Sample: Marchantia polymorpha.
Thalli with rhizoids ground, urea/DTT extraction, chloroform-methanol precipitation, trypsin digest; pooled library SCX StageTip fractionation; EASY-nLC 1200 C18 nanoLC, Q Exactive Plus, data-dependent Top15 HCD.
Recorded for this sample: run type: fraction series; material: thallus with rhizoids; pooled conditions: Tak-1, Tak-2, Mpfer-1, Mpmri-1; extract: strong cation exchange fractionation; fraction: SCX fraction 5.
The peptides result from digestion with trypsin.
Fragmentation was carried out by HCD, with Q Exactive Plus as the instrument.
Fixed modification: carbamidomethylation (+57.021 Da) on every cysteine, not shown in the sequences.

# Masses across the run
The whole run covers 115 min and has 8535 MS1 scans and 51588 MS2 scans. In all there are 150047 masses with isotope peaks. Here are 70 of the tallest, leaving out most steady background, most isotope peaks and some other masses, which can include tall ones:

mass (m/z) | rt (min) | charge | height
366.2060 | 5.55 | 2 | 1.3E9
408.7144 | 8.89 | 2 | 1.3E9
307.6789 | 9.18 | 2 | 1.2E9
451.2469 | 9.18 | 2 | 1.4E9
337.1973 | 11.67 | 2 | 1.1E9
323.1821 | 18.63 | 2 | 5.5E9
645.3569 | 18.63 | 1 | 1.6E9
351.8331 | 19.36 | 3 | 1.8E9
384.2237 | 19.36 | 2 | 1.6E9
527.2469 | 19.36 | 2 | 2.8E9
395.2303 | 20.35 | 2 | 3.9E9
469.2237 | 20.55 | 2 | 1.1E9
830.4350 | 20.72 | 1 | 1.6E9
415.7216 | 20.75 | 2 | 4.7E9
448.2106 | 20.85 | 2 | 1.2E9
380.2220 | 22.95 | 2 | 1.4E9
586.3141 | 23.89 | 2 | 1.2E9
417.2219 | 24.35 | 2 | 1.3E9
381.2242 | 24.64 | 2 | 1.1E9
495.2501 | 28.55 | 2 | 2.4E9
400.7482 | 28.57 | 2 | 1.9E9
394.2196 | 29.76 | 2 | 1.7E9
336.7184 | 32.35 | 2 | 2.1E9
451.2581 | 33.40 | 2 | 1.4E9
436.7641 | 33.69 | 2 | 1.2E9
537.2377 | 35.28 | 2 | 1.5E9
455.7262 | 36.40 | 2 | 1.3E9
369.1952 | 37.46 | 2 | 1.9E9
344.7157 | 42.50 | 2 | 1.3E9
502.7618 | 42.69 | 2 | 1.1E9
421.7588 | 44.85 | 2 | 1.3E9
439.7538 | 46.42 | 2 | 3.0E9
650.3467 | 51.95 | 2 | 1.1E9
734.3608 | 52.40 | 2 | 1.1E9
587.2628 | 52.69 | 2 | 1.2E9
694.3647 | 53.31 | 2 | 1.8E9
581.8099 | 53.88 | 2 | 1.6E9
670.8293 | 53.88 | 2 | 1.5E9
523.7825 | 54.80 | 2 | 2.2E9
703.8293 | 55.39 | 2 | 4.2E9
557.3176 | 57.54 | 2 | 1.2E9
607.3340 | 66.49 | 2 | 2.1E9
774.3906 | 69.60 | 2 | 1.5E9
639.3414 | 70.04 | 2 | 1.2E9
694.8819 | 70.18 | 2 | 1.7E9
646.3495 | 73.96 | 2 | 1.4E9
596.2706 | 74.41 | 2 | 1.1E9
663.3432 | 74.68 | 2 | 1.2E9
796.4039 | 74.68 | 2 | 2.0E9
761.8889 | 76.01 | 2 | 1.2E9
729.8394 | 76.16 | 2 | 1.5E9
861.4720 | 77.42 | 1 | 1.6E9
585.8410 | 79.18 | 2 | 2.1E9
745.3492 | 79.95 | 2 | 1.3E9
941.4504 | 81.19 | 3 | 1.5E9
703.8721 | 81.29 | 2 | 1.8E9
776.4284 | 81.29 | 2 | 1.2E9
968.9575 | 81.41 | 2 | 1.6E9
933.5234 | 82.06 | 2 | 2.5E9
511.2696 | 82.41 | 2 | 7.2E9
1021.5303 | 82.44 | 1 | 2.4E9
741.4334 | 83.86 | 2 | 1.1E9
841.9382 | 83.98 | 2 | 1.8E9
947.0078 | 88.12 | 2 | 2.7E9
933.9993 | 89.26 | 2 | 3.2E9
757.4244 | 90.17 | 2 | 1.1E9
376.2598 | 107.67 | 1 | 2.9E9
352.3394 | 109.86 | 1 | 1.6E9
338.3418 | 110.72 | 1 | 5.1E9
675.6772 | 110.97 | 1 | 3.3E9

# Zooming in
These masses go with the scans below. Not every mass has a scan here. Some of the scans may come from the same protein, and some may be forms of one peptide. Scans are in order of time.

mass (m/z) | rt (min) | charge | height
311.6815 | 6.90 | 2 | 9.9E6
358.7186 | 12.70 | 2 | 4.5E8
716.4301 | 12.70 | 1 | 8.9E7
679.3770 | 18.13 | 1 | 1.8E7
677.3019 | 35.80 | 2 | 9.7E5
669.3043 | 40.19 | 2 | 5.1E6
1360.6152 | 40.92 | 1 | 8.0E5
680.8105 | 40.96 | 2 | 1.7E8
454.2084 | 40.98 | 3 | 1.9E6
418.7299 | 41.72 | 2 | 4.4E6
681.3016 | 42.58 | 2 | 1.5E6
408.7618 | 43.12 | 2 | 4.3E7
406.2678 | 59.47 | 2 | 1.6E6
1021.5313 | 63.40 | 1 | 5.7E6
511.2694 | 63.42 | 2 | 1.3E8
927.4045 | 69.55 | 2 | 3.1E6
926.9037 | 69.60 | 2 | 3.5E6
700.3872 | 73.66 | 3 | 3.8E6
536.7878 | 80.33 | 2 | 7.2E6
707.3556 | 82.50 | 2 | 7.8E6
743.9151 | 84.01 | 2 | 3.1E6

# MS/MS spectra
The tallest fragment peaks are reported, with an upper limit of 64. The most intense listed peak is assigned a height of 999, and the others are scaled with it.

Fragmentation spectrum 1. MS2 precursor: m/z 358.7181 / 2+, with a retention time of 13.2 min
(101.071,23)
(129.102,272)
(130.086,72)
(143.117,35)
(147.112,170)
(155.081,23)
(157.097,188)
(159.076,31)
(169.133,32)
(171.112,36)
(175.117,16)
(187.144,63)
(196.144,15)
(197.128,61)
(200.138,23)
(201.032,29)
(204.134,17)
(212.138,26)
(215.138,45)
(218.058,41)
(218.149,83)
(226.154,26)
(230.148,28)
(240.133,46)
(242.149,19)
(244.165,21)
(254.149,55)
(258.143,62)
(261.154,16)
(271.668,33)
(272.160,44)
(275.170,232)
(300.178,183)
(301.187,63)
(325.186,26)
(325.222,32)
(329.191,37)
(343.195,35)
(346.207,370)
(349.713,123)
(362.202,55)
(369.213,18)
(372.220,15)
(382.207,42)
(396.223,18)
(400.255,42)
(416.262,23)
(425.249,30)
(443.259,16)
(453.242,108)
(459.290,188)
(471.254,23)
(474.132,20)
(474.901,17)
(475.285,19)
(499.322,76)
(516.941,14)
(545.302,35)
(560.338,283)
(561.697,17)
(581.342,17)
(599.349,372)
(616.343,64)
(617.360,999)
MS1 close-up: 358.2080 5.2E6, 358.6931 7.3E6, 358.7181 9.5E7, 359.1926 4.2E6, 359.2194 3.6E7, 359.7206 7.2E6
Interpretation: VGTLAGAK 99%
From: Legume lectin domain-containing protein (Mp_3g21190, A0AAF6B358)
Annotation: 129.102 = a(2); 130.086 = y(1)-NH3; 147.112 = y(1); 157.097 = b(2); 159.076 = internal GT; 187.144 = internal TL-CO; 197.128 = internal TL-H2O; 200.138 = y(2)-H2O; 215.138 = internal TL; 218.149 = y(2); 230.148 = y(5)++; 240.133 = b(3)-H2O; 242.149 = internal LAG; 258.143 = b(3); 271.668 = y(6)-H2O++; 272.160 = y(6)-NH3++; 275.170 = y(3); 300.178 = y(7)-H2O++; 343.195 = internal GTLA; 346.207 = y(4); 349.713 = prec-H2O++; 459.290 = y(5); 560.338 = y(6); 599.349 = y(7)-H2O; 617.360 = y(7)

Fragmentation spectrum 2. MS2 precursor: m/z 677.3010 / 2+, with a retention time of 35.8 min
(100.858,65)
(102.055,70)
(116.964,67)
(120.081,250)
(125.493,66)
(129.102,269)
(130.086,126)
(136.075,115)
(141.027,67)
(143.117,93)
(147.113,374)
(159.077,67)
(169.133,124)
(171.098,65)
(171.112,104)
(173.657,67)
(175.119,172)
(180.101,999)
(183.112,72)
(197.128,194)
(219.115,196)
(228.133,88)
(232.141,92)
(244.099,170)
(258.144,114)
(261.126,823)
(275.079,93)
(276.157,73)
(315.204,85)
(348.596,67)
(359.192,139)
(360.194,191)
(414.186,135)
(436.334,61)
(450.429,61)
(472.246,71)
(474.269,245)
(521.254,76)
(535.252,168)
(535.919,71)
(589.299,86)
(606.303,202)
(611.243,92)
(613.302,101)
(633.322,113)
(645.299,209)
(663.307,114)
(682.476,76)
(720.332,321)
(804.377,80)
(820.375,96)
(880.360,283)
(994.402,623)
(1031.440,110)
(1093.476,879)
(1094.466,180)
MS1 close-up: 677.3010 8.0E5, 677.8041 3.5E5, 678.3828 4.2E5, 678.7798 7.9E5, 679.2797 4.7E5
Interpretation: IM(ox)VNCGGACVEK 99%
From: PABS domain-containing protein (AXG93_1847s1270, A0A176VIP8)
Annotation: 102.055 = E immonium; 129.102 = y(1)-H2O; 130.086 = y(1)-NH3; 147.113 = y(1); 197.128 = b(2)-CH4SO; 258.144 = y(2)-H2O; 261.126 = b(2); 275.079 = internal NC; 276.157 = y(2); 360.194 = b(3); 535.252 = y(4); 645.299 = y(6)-H2O; 663.307 = y(6); 720.332 = y(7); 880.360 = y(8); 994.402 = y(9); 1093.476 = y(10)

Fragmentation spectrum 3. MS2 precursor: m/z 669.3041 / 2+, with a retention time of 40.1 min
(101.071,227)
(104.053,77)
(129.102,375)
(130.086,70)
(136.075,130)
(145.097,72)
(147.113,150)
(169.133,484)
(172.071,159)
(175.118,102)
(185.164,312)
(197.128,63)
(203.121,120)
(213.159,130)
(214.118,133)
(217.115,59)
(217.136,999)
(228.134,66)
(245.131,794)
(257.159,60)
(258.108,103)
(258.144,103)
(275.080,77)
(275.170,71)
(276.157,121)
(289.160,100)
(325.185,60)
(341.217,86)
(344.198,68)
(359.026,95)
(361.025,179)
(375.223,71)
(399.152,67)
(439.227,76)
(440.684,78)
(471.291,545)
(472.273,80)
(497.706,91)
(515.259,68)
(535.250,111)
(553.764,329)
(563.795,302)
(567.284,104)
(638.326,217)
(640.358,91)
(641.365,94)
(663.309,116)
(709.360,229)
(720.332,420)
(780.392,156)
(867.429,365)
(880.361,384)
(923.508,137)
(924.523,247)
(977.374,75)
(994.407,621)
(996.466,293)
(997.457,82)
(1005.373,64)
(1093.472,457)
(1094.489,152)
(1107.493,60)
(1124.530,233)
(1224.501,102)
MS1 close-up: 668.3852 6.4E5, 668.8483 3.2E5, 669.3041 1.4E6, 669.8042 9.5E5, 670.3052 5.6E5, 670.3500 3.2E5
Compared with scan 2, this peptide measures about 15.99 Da lighter. Shared peaks include that scan's y(1), y(2), y(4), y(6), y(7), y(8), y(9) and y(10). Moved by the same mass: scan 2's b(2) to 245.131, b(3) to 344.198.
Interpretation: IMVNCGGACVEK 99%
From: PABS domain-containing protein (AXG93_1847s1270, A0A176VIP8)
Annotation: 104.053 = M immonium; 129.102 = y(1)-H2O; 130.086 = y(1)-NH3; 147.113 = y(1); 214.118 = internal VN; 217.136 = a(2); 245.131 = b(2); 258.144 = y(2)-H2O; 275.080 = internal NC; 276.157 = y(2); 344.198 = b(3); 375.223 = y(3); 440.684 = y(8)++; 497.706 = y(9)++; 535.250 = y(4); 663.309 = y(6); 720.332 = y(7); 880.361 = y(8); 977.374 = y(9)-NH3; 994.407 = y(9); 1093.472 = y(10); 1224.501 = y(11)
Probably mixed in: LVQESAAAQYTR, 2+, precursor 668.85. Ions: 175.118 = y(1); 213.159 = b(2); 341.217 = b(3); 439.227 = y(3); 567.284 = y(4); 638.326 = y(5); 709.360 = y(6); 780.392 = y(7); 867.429 = y(8); 996.466 = y(9); 1124.530 = y(10)

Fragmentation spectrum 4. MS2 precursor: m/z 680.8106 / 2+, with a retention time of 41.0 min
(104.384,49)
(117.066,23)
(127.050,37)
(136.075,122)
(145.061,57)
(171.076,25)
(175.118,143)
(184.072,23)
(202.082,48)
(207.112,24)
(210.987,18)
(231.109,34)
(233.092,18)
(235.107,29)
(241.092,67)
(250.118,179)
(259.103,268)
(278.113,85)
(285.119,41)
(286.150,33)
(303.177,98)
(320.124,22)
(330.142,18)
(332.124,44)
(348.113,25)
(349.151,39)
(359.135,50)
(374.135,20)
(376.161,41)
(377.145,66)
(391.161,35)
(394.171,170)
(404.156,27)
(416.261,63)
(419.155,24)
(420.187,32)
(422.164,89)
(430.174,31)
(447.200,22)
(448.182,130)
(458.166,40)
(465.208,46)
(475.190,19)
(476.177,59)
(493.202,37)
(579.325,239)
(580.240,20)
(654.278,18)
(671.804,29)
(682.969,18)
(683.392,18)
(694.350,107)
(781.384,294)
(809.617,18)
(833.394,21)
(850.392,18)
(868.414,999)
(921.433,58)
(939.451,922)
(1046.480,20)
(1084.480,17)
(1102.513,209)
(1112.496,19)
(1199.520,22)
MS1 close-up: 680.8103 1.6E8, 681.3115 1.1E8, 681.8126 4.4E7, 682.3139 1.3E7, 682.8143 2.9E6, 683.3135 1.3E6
Interpretation: GSNYASSDYIQR 99%
From: Legume lectin domain-containing protein (Mp_3g21190, A0AAF6B358)
Annotation: 117.066 = a(2); 127.050 = b(2)-H2O; 136.075 = Y immonium; 145.061 = b(2); 175.118 = y(1); 184.072 = internal SN-H2O; 202.082 = internal SN; 207.112 = internal YA-CO; 231.109 = a(3); 235.107 = internal YA; 241.092 = b(3)-H2O; 250.118 = internal NY-CO; 259.103 = b(3); 278.113 = internal NY; 286.150 = y(2)-NH3; 303.177 = y(2); 349.151 = internal NYA; 394.171 = a(4); 404.156 = b(4)-H2O; 416.261 = y(3); 422.164 = b(4); 465.208 = a(5); 475.190 = b(5)-H2O; 476.177 = b(5)-NH3; 493.202 = b(5); 579.325 = y(4); 580.240 = b(6); 671.804 = prec-H2O++; 694.350 = y(5); 781.384 = y(6); 868.414 = y(7); 921.433 = y(8)-H2O; 939.451 = y(8); 1102.513 = y(9); 1199.520 = y(10)-NH3

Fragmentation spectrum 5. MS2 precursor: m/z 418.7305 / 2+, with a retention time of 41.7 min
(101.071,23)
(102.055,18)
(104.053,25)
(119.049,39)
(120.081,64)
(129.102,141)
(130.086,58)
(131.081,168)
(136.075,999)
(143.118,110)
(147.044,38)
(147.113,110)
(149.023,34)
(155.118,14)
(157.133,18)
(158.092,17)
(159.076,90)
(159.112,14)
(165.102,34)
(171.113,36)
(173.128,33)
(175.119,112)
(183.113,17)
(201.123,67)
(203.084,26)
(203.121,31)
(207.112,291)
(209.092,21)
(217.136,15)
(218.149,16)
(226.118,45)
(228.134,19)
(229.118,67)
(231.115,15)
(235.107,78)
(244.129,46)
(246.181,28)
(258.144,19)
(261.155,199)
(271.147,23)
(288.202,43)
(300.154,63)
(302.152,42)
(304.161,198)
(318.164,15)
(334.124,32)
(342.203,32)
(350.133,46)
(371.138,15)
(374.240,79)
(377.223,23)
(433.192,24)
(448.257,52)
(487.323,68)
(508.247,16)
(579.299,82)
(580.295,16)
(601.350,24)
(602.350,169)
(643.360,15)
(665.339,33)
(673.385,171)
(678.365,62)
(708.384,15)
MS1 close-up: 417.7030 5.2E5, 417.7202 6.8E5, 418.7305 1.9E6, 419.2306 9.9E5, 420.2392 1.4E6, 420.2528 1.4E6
Interpretation: YADLLNK 99%
From: Non-haem dioxygenase N-terminal domain-containing protein (Mp_1g02370, A0AAF6AKP8)
Annotation: 129.102 = y(1)-H2O; 130.086 = y(1)-NH3; 136.075 = Y immonium; 147.113 = y(1); 201.123 = internal DL-CO; 207.112 = a(2); 228.134 = internal LN; 229.118 = internal DL; 235.107 = b(2); 244.129 = y(2)-NH3; 261.155 = y(2); 300.154 = internal ADL; 342.203 = internal DLL; 350.133 = b(3); 374.240 = y(3); 487.323 = y(4); 602.350 = y(5); 673.385 = y(6)

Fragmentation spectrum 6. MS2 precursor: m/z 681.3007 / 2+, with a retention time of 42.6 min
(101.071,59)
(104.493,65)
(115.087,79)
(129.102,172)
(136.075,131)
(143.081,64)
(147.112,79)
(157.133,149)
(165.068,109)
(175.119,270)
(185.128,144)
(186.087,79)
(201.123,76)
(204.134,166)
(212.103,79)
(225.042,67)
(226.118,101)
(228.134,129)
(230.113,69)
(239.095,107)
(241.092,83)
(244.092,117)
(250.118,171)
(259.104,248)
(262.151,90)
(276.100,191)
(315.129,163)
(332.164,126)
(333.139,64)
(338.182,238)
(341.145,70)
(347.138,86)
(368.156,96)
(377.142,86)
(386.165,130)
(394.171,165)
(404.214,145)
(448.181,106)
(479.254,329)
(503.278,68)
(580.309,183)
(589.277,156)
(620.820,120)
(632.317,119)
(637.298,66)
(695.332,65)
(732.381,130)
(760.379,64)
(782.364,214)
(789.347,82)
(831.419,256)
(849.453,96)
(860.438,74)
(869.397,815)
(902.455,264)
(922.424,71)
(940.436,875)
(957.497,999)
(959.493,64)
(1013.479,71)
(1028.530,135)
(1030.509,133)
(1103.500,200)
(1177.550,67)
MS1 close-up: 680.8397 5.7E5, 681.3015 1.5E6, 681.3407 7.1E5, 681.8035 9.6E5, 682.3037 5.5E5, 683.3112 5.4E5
Compared with scan 4, the neutral mass is about 0.98 Da heavier. Recurring here: that scan's b(3) and y(1). Shifted by that mass: that scan's y(4) to 580.309, y(5) to 695.332, y(6) to 782.364, y(7) to 869.397, y(8) to 940.436.
Interpretation: GSNYASSDYIQ(deam)R 95%
From: Legume lectin domain-containing protein (Mp_3g21190, A0AAF6B358)
Annotation: 136.075 = Y immonium; 175.119 = y(1); 241.092 = b(3)-H2O; 259.104 = b(3); 580.309 = y(4); 695.332 = y(5); 782.364 = y(6); 869.397 = y(7); 922.424 = y(8)-H2O; 940.436 = y(8); 1103.500 = y(9)

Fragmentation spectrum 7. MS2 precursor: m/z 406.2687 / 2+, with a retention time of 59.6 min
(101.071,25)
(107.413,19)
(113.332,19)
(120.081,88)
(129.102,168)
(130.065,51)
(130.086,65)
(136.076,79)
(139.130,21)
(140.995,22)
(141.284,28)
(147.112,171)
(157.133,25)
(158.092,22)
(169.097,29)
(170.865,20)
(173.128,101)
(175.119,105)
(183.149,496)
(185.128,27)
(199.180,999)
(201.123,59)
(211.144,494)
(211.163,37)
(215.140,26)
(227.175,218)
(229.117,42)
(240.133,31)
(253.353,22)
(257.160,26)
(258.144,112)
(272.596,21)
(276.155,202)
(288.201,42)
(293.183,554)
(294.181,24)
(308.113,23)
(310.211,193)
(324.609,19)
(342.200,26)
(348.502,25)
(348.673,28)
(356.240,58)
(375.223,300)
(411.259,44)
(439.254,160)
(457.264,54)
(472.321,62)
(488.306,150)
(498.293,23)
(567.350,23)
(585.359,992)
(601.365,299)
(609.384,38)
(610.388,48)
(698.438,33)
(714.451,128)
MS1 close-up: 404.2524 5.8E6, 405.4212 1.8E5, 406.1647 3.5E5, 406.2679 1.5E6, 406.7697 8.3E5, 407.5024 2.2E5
Interpretation: LLPLVEK 95%
From: Non-haem dioxygenase N-terminal domain-containing protein (Mp_1g02370, A0AAF6AKP8)
Annotation: 129.102 = y(1)-H2O; 130.086 = y(1)-NH3; 147.112 = y(1); 183.149 = internal LP-CO; 199.180 = a(2); 201.123 = internal VE-CO; 211.144 = internal LP; 227.175 = b(2); 229.117 = internal VE; 258.144 = y(2)-H2O; 276.155 = y(2); 293.183 = y(5)++; 310.211 = internal PLV; 342.200 = internal LVE; 375.223 = y(3); 439.254 = internal PLVE; 488.306 = y(4); 567.350 = y(5)-H2O; 585.359 = y(5); 698.438 = y(6)

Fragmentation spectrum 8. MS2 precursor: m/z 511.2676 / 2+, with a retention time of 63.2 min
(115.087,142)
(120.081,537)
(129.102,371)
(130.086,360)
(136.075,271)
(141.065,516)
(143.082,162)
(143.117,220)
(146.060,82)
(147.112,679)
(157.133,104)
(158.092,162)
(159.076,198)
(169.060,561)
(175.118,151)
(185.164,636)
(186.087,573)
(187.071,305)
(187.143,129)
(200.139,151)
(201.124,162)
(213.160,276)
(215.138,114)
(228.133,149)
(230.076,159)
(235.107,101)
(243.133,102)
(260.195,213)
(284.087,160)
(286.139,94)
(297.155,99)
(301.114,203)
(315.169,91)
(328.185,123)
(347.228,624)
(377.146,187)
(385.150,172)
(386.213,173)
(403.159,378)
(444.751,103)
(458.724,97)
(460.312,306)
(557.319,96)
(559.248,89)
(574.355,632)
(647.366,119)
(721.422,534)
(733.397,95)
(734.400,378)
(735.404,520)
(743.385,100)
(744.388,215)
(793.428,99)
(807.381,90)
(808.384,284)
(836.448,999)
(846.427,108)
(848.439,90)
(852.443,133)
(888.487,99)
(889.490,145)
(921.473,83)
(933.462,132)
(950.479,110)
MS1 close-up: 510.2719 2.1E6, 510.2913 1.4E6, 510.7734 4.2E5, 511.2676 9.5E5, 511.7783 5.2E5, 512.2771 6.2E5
Interpretation: ANDFNLSLK 99%
From: Legume lectin domain-containing protein (Mp_3g21190, A0AAF6B358)
Annotation: 120.081 = F immonium; 129.102 = y(1)-H2O; 130.086 = y(1)-NH3; 147.112 = y(1); 158.092 = a(2); 169.060 = b(2)-NH3; 186.087 = b(2); 200.139 = internal NL-CO; 201.124 = internal LS; 228.133 = internal NL; 230.076 = internal ND; 260.195 = y(2); 284.087 = b(3)-NH3; 301.114 = b(3); 347.228 = y(3); 377.146 = internal NDF; 460.312 = y(4); 574.355 = y(5); 721.422 = y(6); 836.448 = y(7); 933.462 = y(8)-NH3

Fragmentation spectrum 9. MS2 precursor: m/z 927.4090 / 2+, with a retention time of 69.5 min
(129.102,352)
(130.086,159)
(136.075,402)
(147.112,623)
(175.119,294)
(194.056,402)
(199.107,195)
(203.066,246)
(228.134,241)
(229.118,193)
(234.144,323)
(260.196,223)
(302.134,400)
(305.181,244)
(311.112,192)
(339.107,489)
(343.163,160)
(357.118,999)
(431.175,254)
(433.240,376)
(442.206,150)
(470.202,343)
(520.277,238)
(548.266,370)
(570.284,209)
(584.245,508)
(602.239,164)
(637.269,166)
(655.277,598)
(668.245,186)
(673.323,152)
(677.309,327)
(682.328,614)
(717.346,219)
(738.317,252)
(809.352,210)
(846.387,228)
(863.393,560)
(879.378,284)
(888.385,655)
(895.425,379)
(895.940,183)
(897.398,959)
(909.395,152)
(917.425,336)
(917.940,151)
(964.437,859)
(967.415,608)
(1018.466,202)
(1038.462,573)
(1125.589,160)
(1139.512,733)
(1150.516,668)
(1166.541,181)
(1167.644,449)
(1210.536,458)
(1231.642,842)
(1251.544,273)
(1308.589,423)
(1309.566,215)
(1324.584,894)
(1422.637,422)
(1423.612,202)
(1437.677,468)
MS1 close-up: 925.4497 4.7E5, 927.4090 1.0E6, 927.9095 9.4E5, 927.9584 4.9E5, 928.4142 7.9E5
Interpretation: SDVENGTWTWEDGAASK isolated at M+1 98%
From: PABS domain-containing protein (AXG93_1847s1270, A0A176VIP8)
Annotation: 129.102 = y(1)-H2O; 130.086 = y(1)-NH3; 147.112 = y(1); 203.066 = b(2); 234.144 = y(2); 302.134 = b(3); 305.181 = y(3); 343.163 = internal VEN; 431.175 = b(4); 433.240 = y(5); 548.266 = y(6); 602.239 = b(6); 677.309 = y(7); 863.393 = y(8); 964.437 = y(9); 1150.516 = y(10); 1308.589 = y(12); 1422.637 = y(13)

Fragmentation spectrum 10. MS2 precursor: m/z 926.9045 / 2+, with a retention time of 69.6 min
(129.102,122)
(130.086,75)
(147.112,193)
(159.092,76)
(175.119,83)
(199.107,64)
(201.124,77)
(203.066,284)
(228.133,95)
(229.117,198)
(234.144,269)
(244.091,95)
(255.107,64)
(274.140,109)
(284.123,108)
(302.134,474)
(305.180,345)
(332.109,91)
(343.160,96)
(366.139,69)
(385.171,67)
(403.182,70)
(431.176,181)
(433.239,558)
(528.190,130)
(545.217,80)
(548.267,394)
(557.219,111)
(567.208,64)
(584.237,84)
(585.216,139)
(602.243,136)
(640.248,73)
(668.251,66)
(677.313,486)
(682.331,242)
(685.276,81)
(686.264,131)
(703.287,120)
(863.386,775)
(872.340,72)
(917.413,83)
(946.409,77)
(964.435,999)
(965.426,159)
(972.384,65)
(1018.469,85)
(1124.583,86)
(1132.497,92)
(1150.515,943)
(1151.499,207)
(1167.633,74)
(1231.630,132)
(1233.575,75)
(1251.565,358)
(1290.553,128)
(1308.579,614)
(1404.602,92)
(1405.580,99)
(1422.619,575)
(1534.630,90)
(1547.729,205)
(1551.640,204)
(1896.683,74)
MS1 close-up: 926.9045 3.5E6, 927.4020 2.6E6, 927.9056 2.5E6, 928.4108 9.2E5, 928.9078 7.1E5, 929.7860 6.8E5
Interpretation: SDVENGTWTWEDGAASK 99%
From: PABS domain-containing protein (AXG93_1847s1270, A0A176VIP8)
Annotation: 129.102 = y(1)-H2O; 130.086 = y(1)-NH3; 147.112 = y(1); 159.092 = W immonium; 201.124 = internal VE-CO; 203.066 = b(2); 229.117 = internal VE; 234.144 = y(2); 244.091 = internal EN; 274.140 = a(3); 284.123 = b(3)-H2O; 302.134 = b(3); 305.180 = y(3); 343.160 = internal VEN; 403.182 = a(4); 431.176 = b(4); 433.239 = y(5); 528.190 = b(5)-NH3; 545.217 = b(5); 548.267 = y(6); 584.237 = b(6)-H2O; 585.216 = b(6)-NH3; 602.243 = b(6); 677.313 = y(7); 685.276 = b(7)-H2O; 686.264 = b(7)-NH3; 703.287 = b(7); 863.386 = y(8); 872.340 = b(8)-NH3; 964.435 = y(9); 1132.497 = y(10)-H2O; 1150.515 = y(10); 1251.565 = y(11); 1308.579 = y(12); 1404.602 = y(13)-H2O; 1422.619 = y(13); 1534.630 = y(14)-NH3

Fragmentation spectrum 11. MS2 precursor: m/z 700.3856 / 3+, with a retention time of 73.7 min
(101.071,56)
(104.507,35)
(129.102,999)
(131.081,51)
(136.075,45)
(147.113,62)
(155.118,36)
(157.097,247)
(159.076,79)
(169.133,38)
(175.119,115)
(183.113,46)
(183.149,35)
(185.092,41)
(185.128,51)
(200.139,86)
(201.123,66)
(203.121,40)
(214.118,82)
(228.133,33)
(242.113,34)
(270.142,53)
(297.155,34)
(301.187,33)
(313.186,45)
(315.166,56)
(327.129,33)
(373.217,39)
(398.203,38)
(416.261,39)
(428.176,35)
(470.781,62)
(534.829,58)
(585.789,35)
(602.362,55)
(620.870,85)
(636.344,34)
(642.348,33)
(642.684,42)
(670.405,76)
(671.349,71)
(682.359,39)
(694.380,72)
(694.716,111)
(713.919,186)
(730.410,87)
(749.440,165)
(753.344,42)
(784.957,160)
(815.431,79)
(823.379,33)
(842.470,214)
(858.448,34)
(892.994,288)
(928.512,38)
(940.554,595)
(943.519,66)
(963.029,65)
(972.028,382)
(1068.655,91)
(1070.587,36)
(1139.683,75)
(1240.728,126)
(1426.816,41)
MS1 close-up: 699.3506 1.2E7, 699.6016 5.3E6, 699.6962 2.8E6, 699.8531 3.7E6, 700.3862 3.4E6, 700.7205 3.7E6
Interpretation: GVGTTDAASVTAKPIQSVLQR 99%
From: Legume lectin domain-containing protein (Mp_3g21190, A0AAF6B358)
Annotation: 101.071 = Q immonium; 129.102 = a(2); 131.081 = internal GT-CO; 157.097 = b(2); 159.076 = internal GT; 175.119 = y(1); 183.113 = internal VT-H2O; 200.139 = internal AK; 201.123 = internal VT; 214.118 = b(3); 297.155 = b(4)-H2O; 301.187 = internal TAK; 315.166 = b(4); 398.203 = b(5)-H2O; 416.261 = y(3); 470.781 = y(8)++; 534.829 = y(9)++; 602.362 = y(5); 620.870 = y(11)++; 670.405 = y(12)++; 694.380 = prec-H2O+++; 694.716 = prec-NH3+++; 713.919 = y(13)++; 749.440 = y(14)++; 784.957 = y(15)++; 842.470 = y(16)++; 892.994 = y(17)++; 940.554 = y(8); 943.519 = y(18)++; 972.028 = y(19)++; 1068.655 = y(9); 1139.683 = y(10); 1240.728 = y(11)

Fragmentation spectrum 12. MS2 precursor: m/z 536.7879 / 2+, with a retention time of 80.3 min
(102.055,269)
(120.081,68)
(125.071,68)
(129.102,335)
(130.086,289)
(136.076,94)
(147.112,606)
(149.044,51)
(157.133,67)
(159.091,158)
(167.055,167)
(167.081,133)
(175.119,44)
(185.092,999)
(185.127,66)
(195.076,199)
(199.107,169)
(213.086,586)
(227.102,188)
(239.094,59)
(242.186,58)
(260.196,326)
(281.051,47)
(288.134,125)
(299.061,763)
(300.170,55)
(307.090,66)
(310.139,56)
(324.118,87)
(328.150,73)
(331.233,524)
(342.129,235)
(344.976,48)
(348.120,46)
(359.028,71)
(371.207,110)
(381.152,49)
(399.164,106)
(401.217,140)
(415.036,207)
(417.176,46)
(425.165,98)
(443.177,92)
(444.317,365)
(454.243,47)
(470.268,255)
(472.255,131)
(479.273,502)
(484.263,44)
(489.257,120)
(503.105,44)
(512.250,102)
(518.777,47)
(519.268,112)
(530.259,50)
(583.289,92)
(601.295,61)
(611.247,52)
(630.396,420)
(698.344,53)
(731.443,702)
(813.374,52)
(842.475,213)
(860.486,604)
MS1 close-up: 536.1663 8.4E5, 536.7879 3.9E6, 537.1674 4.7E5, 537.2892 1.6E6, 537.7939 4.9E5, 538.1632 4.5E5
Interpretation: DPETWLALK 99%
From: PABS domain-containing protein (AXG93_1847s1270, A0A176VIP8)
Annotation: 102.055 = E immonium; 129.102 = y(1)-H2O; 130.086 = y(1)-NH3; 147.112 = y(1); 157.133 = internal LA-CO; 159.091 = W immonium; 185.092 = a(2); 185.127 = internal LA; 195.076 = b(2)-H2O; 199.107 = internal PE-CO; 213.086 = b(2); 227.102 = internal PE; 242.186 = y(2)-H2O; 260.196 = y(2); 288.134 = internal TW; 300.170 = internal WL; 310.139 = internal PET-H2O; 324.118 = b(3)-H2O; 328.150 = internal PET; 331.233 = y(3); 342.129 = b(3); 371.207 = internal WLA; 399.164 = internal ETW-H2O; 401.217 = internal TWL; 417.176 = internal ETW; 425.165 = b(4)-H2O; 443.177 = b(4); 444.317 = y(4); 470.268 = y(8)-H2O++; 472.255 = internal TWLA; 479.273 = y(8)++; 530.259 = internal ETWL; 611.247 = b(5)-H2O; 630.396 = y(5); 698.344 = internal PETWLA; 731.443 = y(6); 813.374 = b(7); 842.475 = y(7)-H2O; 860.486 = y(7)

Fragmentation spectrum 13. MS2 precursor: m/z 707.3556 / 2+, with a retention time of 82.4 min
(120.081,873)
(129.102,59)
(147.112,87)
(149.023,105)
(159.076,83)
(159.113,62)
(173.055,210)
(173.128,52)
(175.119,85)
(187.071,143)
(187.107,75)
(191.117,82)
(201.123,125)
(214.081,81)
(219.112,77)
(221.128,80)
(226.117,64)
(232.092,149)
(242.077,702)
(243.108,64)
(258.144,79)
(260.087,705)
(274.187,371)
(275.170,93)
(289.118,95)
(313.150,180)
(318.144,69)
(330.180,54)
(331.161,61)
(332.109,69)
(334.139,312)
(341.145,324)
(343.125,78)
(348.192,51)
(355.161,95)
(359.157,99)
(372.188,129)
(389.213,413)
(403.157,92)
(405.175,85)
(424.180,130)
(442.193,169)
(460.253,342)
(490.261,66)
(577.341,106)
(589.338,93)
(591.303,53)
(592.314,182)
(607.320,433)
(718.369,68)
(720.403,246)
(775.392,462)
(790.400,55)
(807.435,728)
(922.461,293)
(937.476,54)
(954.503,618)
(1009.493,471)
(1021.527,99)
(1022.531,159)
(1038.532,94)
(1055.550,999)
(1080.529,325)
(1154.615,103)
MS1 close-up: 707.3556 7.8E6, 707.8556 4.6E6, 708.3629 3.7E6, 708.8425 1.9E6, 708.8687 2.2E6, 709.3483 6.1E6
Interpretation: DGSVTFSLFANQK 99%
From: Legume lectin domain-containing protein (Mp_3g21190, A0AAF6B358)
Annotation: 120.081 = F immonium; 129.102 = y(1)-H2O; 147.112 = y(1); 159.113 = internal SV-CO; 173.055 = b(2); 173.128 = internal VT-CO; 187.107 = internal SV; 191.117 = internal FA-CO; 201.123 = internal VT; 219.112 = internal FA; 232.092 = a(3); 242.077 = b(3)-H2O; 243.108 = internal NQ; 258.144 = y(2)-NH3; 260.087 = b(3); 275.170 = y(2); 330.180 = internal VTF-H2O; 331.161 = a(4); 341.145 = b(4)-H2O; 348.192 = internal VTF; 359.157 = b(4); 372.188 = y(3)-NH3; 389.213 = y(3); 442.193 = b(5)-H2O; 460.253 = y(4); 607.320 = y(5); 720.403 = y(6); 790.400 = y(7)-NH3; 807.435 = y(7); 937.476 = y(8)-NH3; 954.503 = y(8); 1038.532 = y(9)-NH3; 1055.550 = y(9); 1154.615 = y(10)
Probably mixed in: DAFASFGEVTDVR, 2+, precursor 707.34. Ions: 175.119 = y(1); 187.071 = b(2); 274.187 = y(2); 334.139 = b(3); 405.175 = b(4); 490.261 = y(4); 718.369 = y(6); 775.392 = y(7); 922.461 = y(8); 1009.493 = y(9); 1080.529 = y(10)

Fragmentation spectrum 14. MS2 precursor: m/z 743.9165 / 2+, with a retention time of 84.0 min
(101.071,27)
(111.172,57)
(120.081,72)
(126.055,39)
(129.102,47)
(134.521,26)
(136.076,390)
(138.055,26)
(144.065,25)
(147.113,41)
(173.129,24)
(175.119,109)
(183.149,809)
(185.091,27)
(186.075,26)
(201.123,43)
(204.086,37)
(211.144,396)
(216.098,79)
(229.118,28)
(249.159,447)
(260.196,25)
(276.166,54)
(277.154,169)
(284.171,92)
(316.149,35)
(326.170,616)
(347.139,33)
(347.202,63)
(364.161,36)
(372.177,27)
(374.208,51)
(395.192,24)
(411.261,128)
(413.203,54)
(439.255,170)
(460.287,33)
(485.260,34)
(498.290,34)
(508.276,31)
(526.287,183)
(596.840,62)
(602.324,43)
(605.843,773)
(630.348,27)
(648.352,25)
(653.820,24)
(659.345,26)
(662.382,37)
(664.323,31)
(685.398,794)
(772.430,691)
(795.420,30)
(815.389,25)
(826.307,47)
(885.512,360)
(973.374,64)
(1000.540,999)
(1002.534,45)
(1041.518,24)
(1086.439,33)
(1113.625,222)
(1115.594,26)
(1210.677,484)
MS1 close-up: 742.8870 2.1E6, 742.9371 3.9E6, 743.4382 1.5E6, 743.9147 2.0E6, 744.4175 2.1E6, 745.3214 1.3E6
Interpretation: YLPIDLSPQLATR 99%
From: Legume lectin domain-containing protein (Mp_3g21190, A0AAF6B358)
Annotation: 101.071 = Q immonium; 136.076 = Y immonium; 173.129 = internal LS-CO; 175.119 = y(1); 183.149 = internal LP-CO; 185.091 = internal SP; 201.123 = internal LS; 211.144 = internal LP; 229.118 = internal ID; 249.159 = a(2); 276.166 = y(2); 277.154 = b(2); 316.149 = internal DLS; 326.170 = internal PID; 347.202 = y(3); 374.208 = b(3); 413.203 = internal DLSP; 439.255 = internal LPID; 460.287 = y(4); 526.287 = internal PIDLS; 596.840 = y(11)-H2O++; 602.324 = b(5); 605.843 = y(11)++; 662.382 = y(12)++; 685.398 = y(6); 772.430 = y(7); 885.512 = y(8); 1000.540 = y(9); 1113.625 = y(10); 1210.677 = y(11)

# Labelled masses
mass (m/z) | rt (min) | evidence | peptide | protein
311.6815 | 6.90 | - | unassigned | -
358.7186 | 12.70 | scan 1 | VGTLAGAK | Legume lectin domain-containing protein (A0AAF6B358)
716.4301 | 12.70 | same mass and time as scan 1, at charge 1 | VGTLAGAK | Legume lectin domain-containing protein (A0AAF6B358)
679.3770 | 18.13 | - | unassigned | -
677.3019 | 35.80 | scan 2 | IM(ox)VNCGGACVEK | PABS domain-containing protein (A0A176VIP8)
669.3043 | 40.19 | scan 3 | IMVNCGGACVEK | PABS domain-containing protein (A0A176VIP8)
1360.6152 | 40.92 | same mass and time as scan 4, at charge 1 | GSNYASSDYIQR | Legume lectin domain-containing protein (A0AAF6B358)
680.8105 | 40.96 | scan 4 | GSNYASSDYIQR | Legume lectin domain-containing protein (A0AAF6B358)
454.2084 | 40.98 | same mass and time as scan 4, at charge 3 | GSNYASSDYIQR | Legume lectin domain-containing protein (A0AAF6B358)
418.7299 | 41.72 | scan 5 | YADLLNK | Non-haem dioxygenase N-terminal domain-containing protein (A0AAF6AKP8)
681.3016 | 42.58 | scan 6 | GSNYASSDYIQ(deam)R | Legume lectin domain-containing protein (A0AAF6B358)
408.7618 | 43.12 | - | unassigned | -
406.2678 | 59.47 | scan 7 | LLPLVEK | Non-haem dioxygenase N-terminal domain-containing protein (A0AAF6AKP8)
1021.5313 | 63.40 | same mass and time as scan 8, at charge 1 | ANDFNLSLK | Legume lectin domain-containing protein (A0AAF6B358)
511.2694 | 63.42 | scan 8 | ANDFNLSLK | Legume lectin domain-containing protein (A0AAF6B358)
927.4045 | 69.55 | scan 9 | SDVENGTWTWEDGAASK isolated at M+1 | PABS domain-containing protein (A0A176VIP8)
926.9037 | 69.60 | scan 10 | SDVENGTWTWEDGAASK | PABS domain-containing protein (A0A176VIP8)
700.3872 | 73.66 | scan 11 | GVGTTDAASVTAKPIQSVLQR | Legume lectin domain-containing protein (A0AAF6B358)
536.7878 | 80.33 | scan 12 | DPETWLALK | PABS domain-containing protein (A0A176VIP8)
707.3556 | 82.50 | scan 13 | DGSVTFSLFANQK | Legume lectin domain-containing protein (A0AAF6B358)
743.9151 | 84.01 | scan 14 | YLPIDLSPQLATR | Legume lectin domain-containing protein (A0AAF6B358)

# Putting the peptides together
- Scans 1, 4, 6, 8, 11, 13 and 14: 6 peptides of Legume lectin domain-containing protein (Mp_3g21190, A0AAF6B358). These scans cover residues 27-35, 98-139, 155-166 and 198-210 of its 228 residues.
- Scans 2, 3, 9, 10 and 12: 3 peptides of PABS domain-containing protein (AXG93_1847s1270, A0A176VIP8). These scans cover residues 256-264, 273-284 and 289-305 of its 365 residues.
- Scans 5 and 7: 2 peptides of Non-haem dioxygenase N-terminal domain-containing protein (Mp_1g02370, A0AAF6AKP8). These scans cover residues 16-22 and 57-63 of its 369 residues.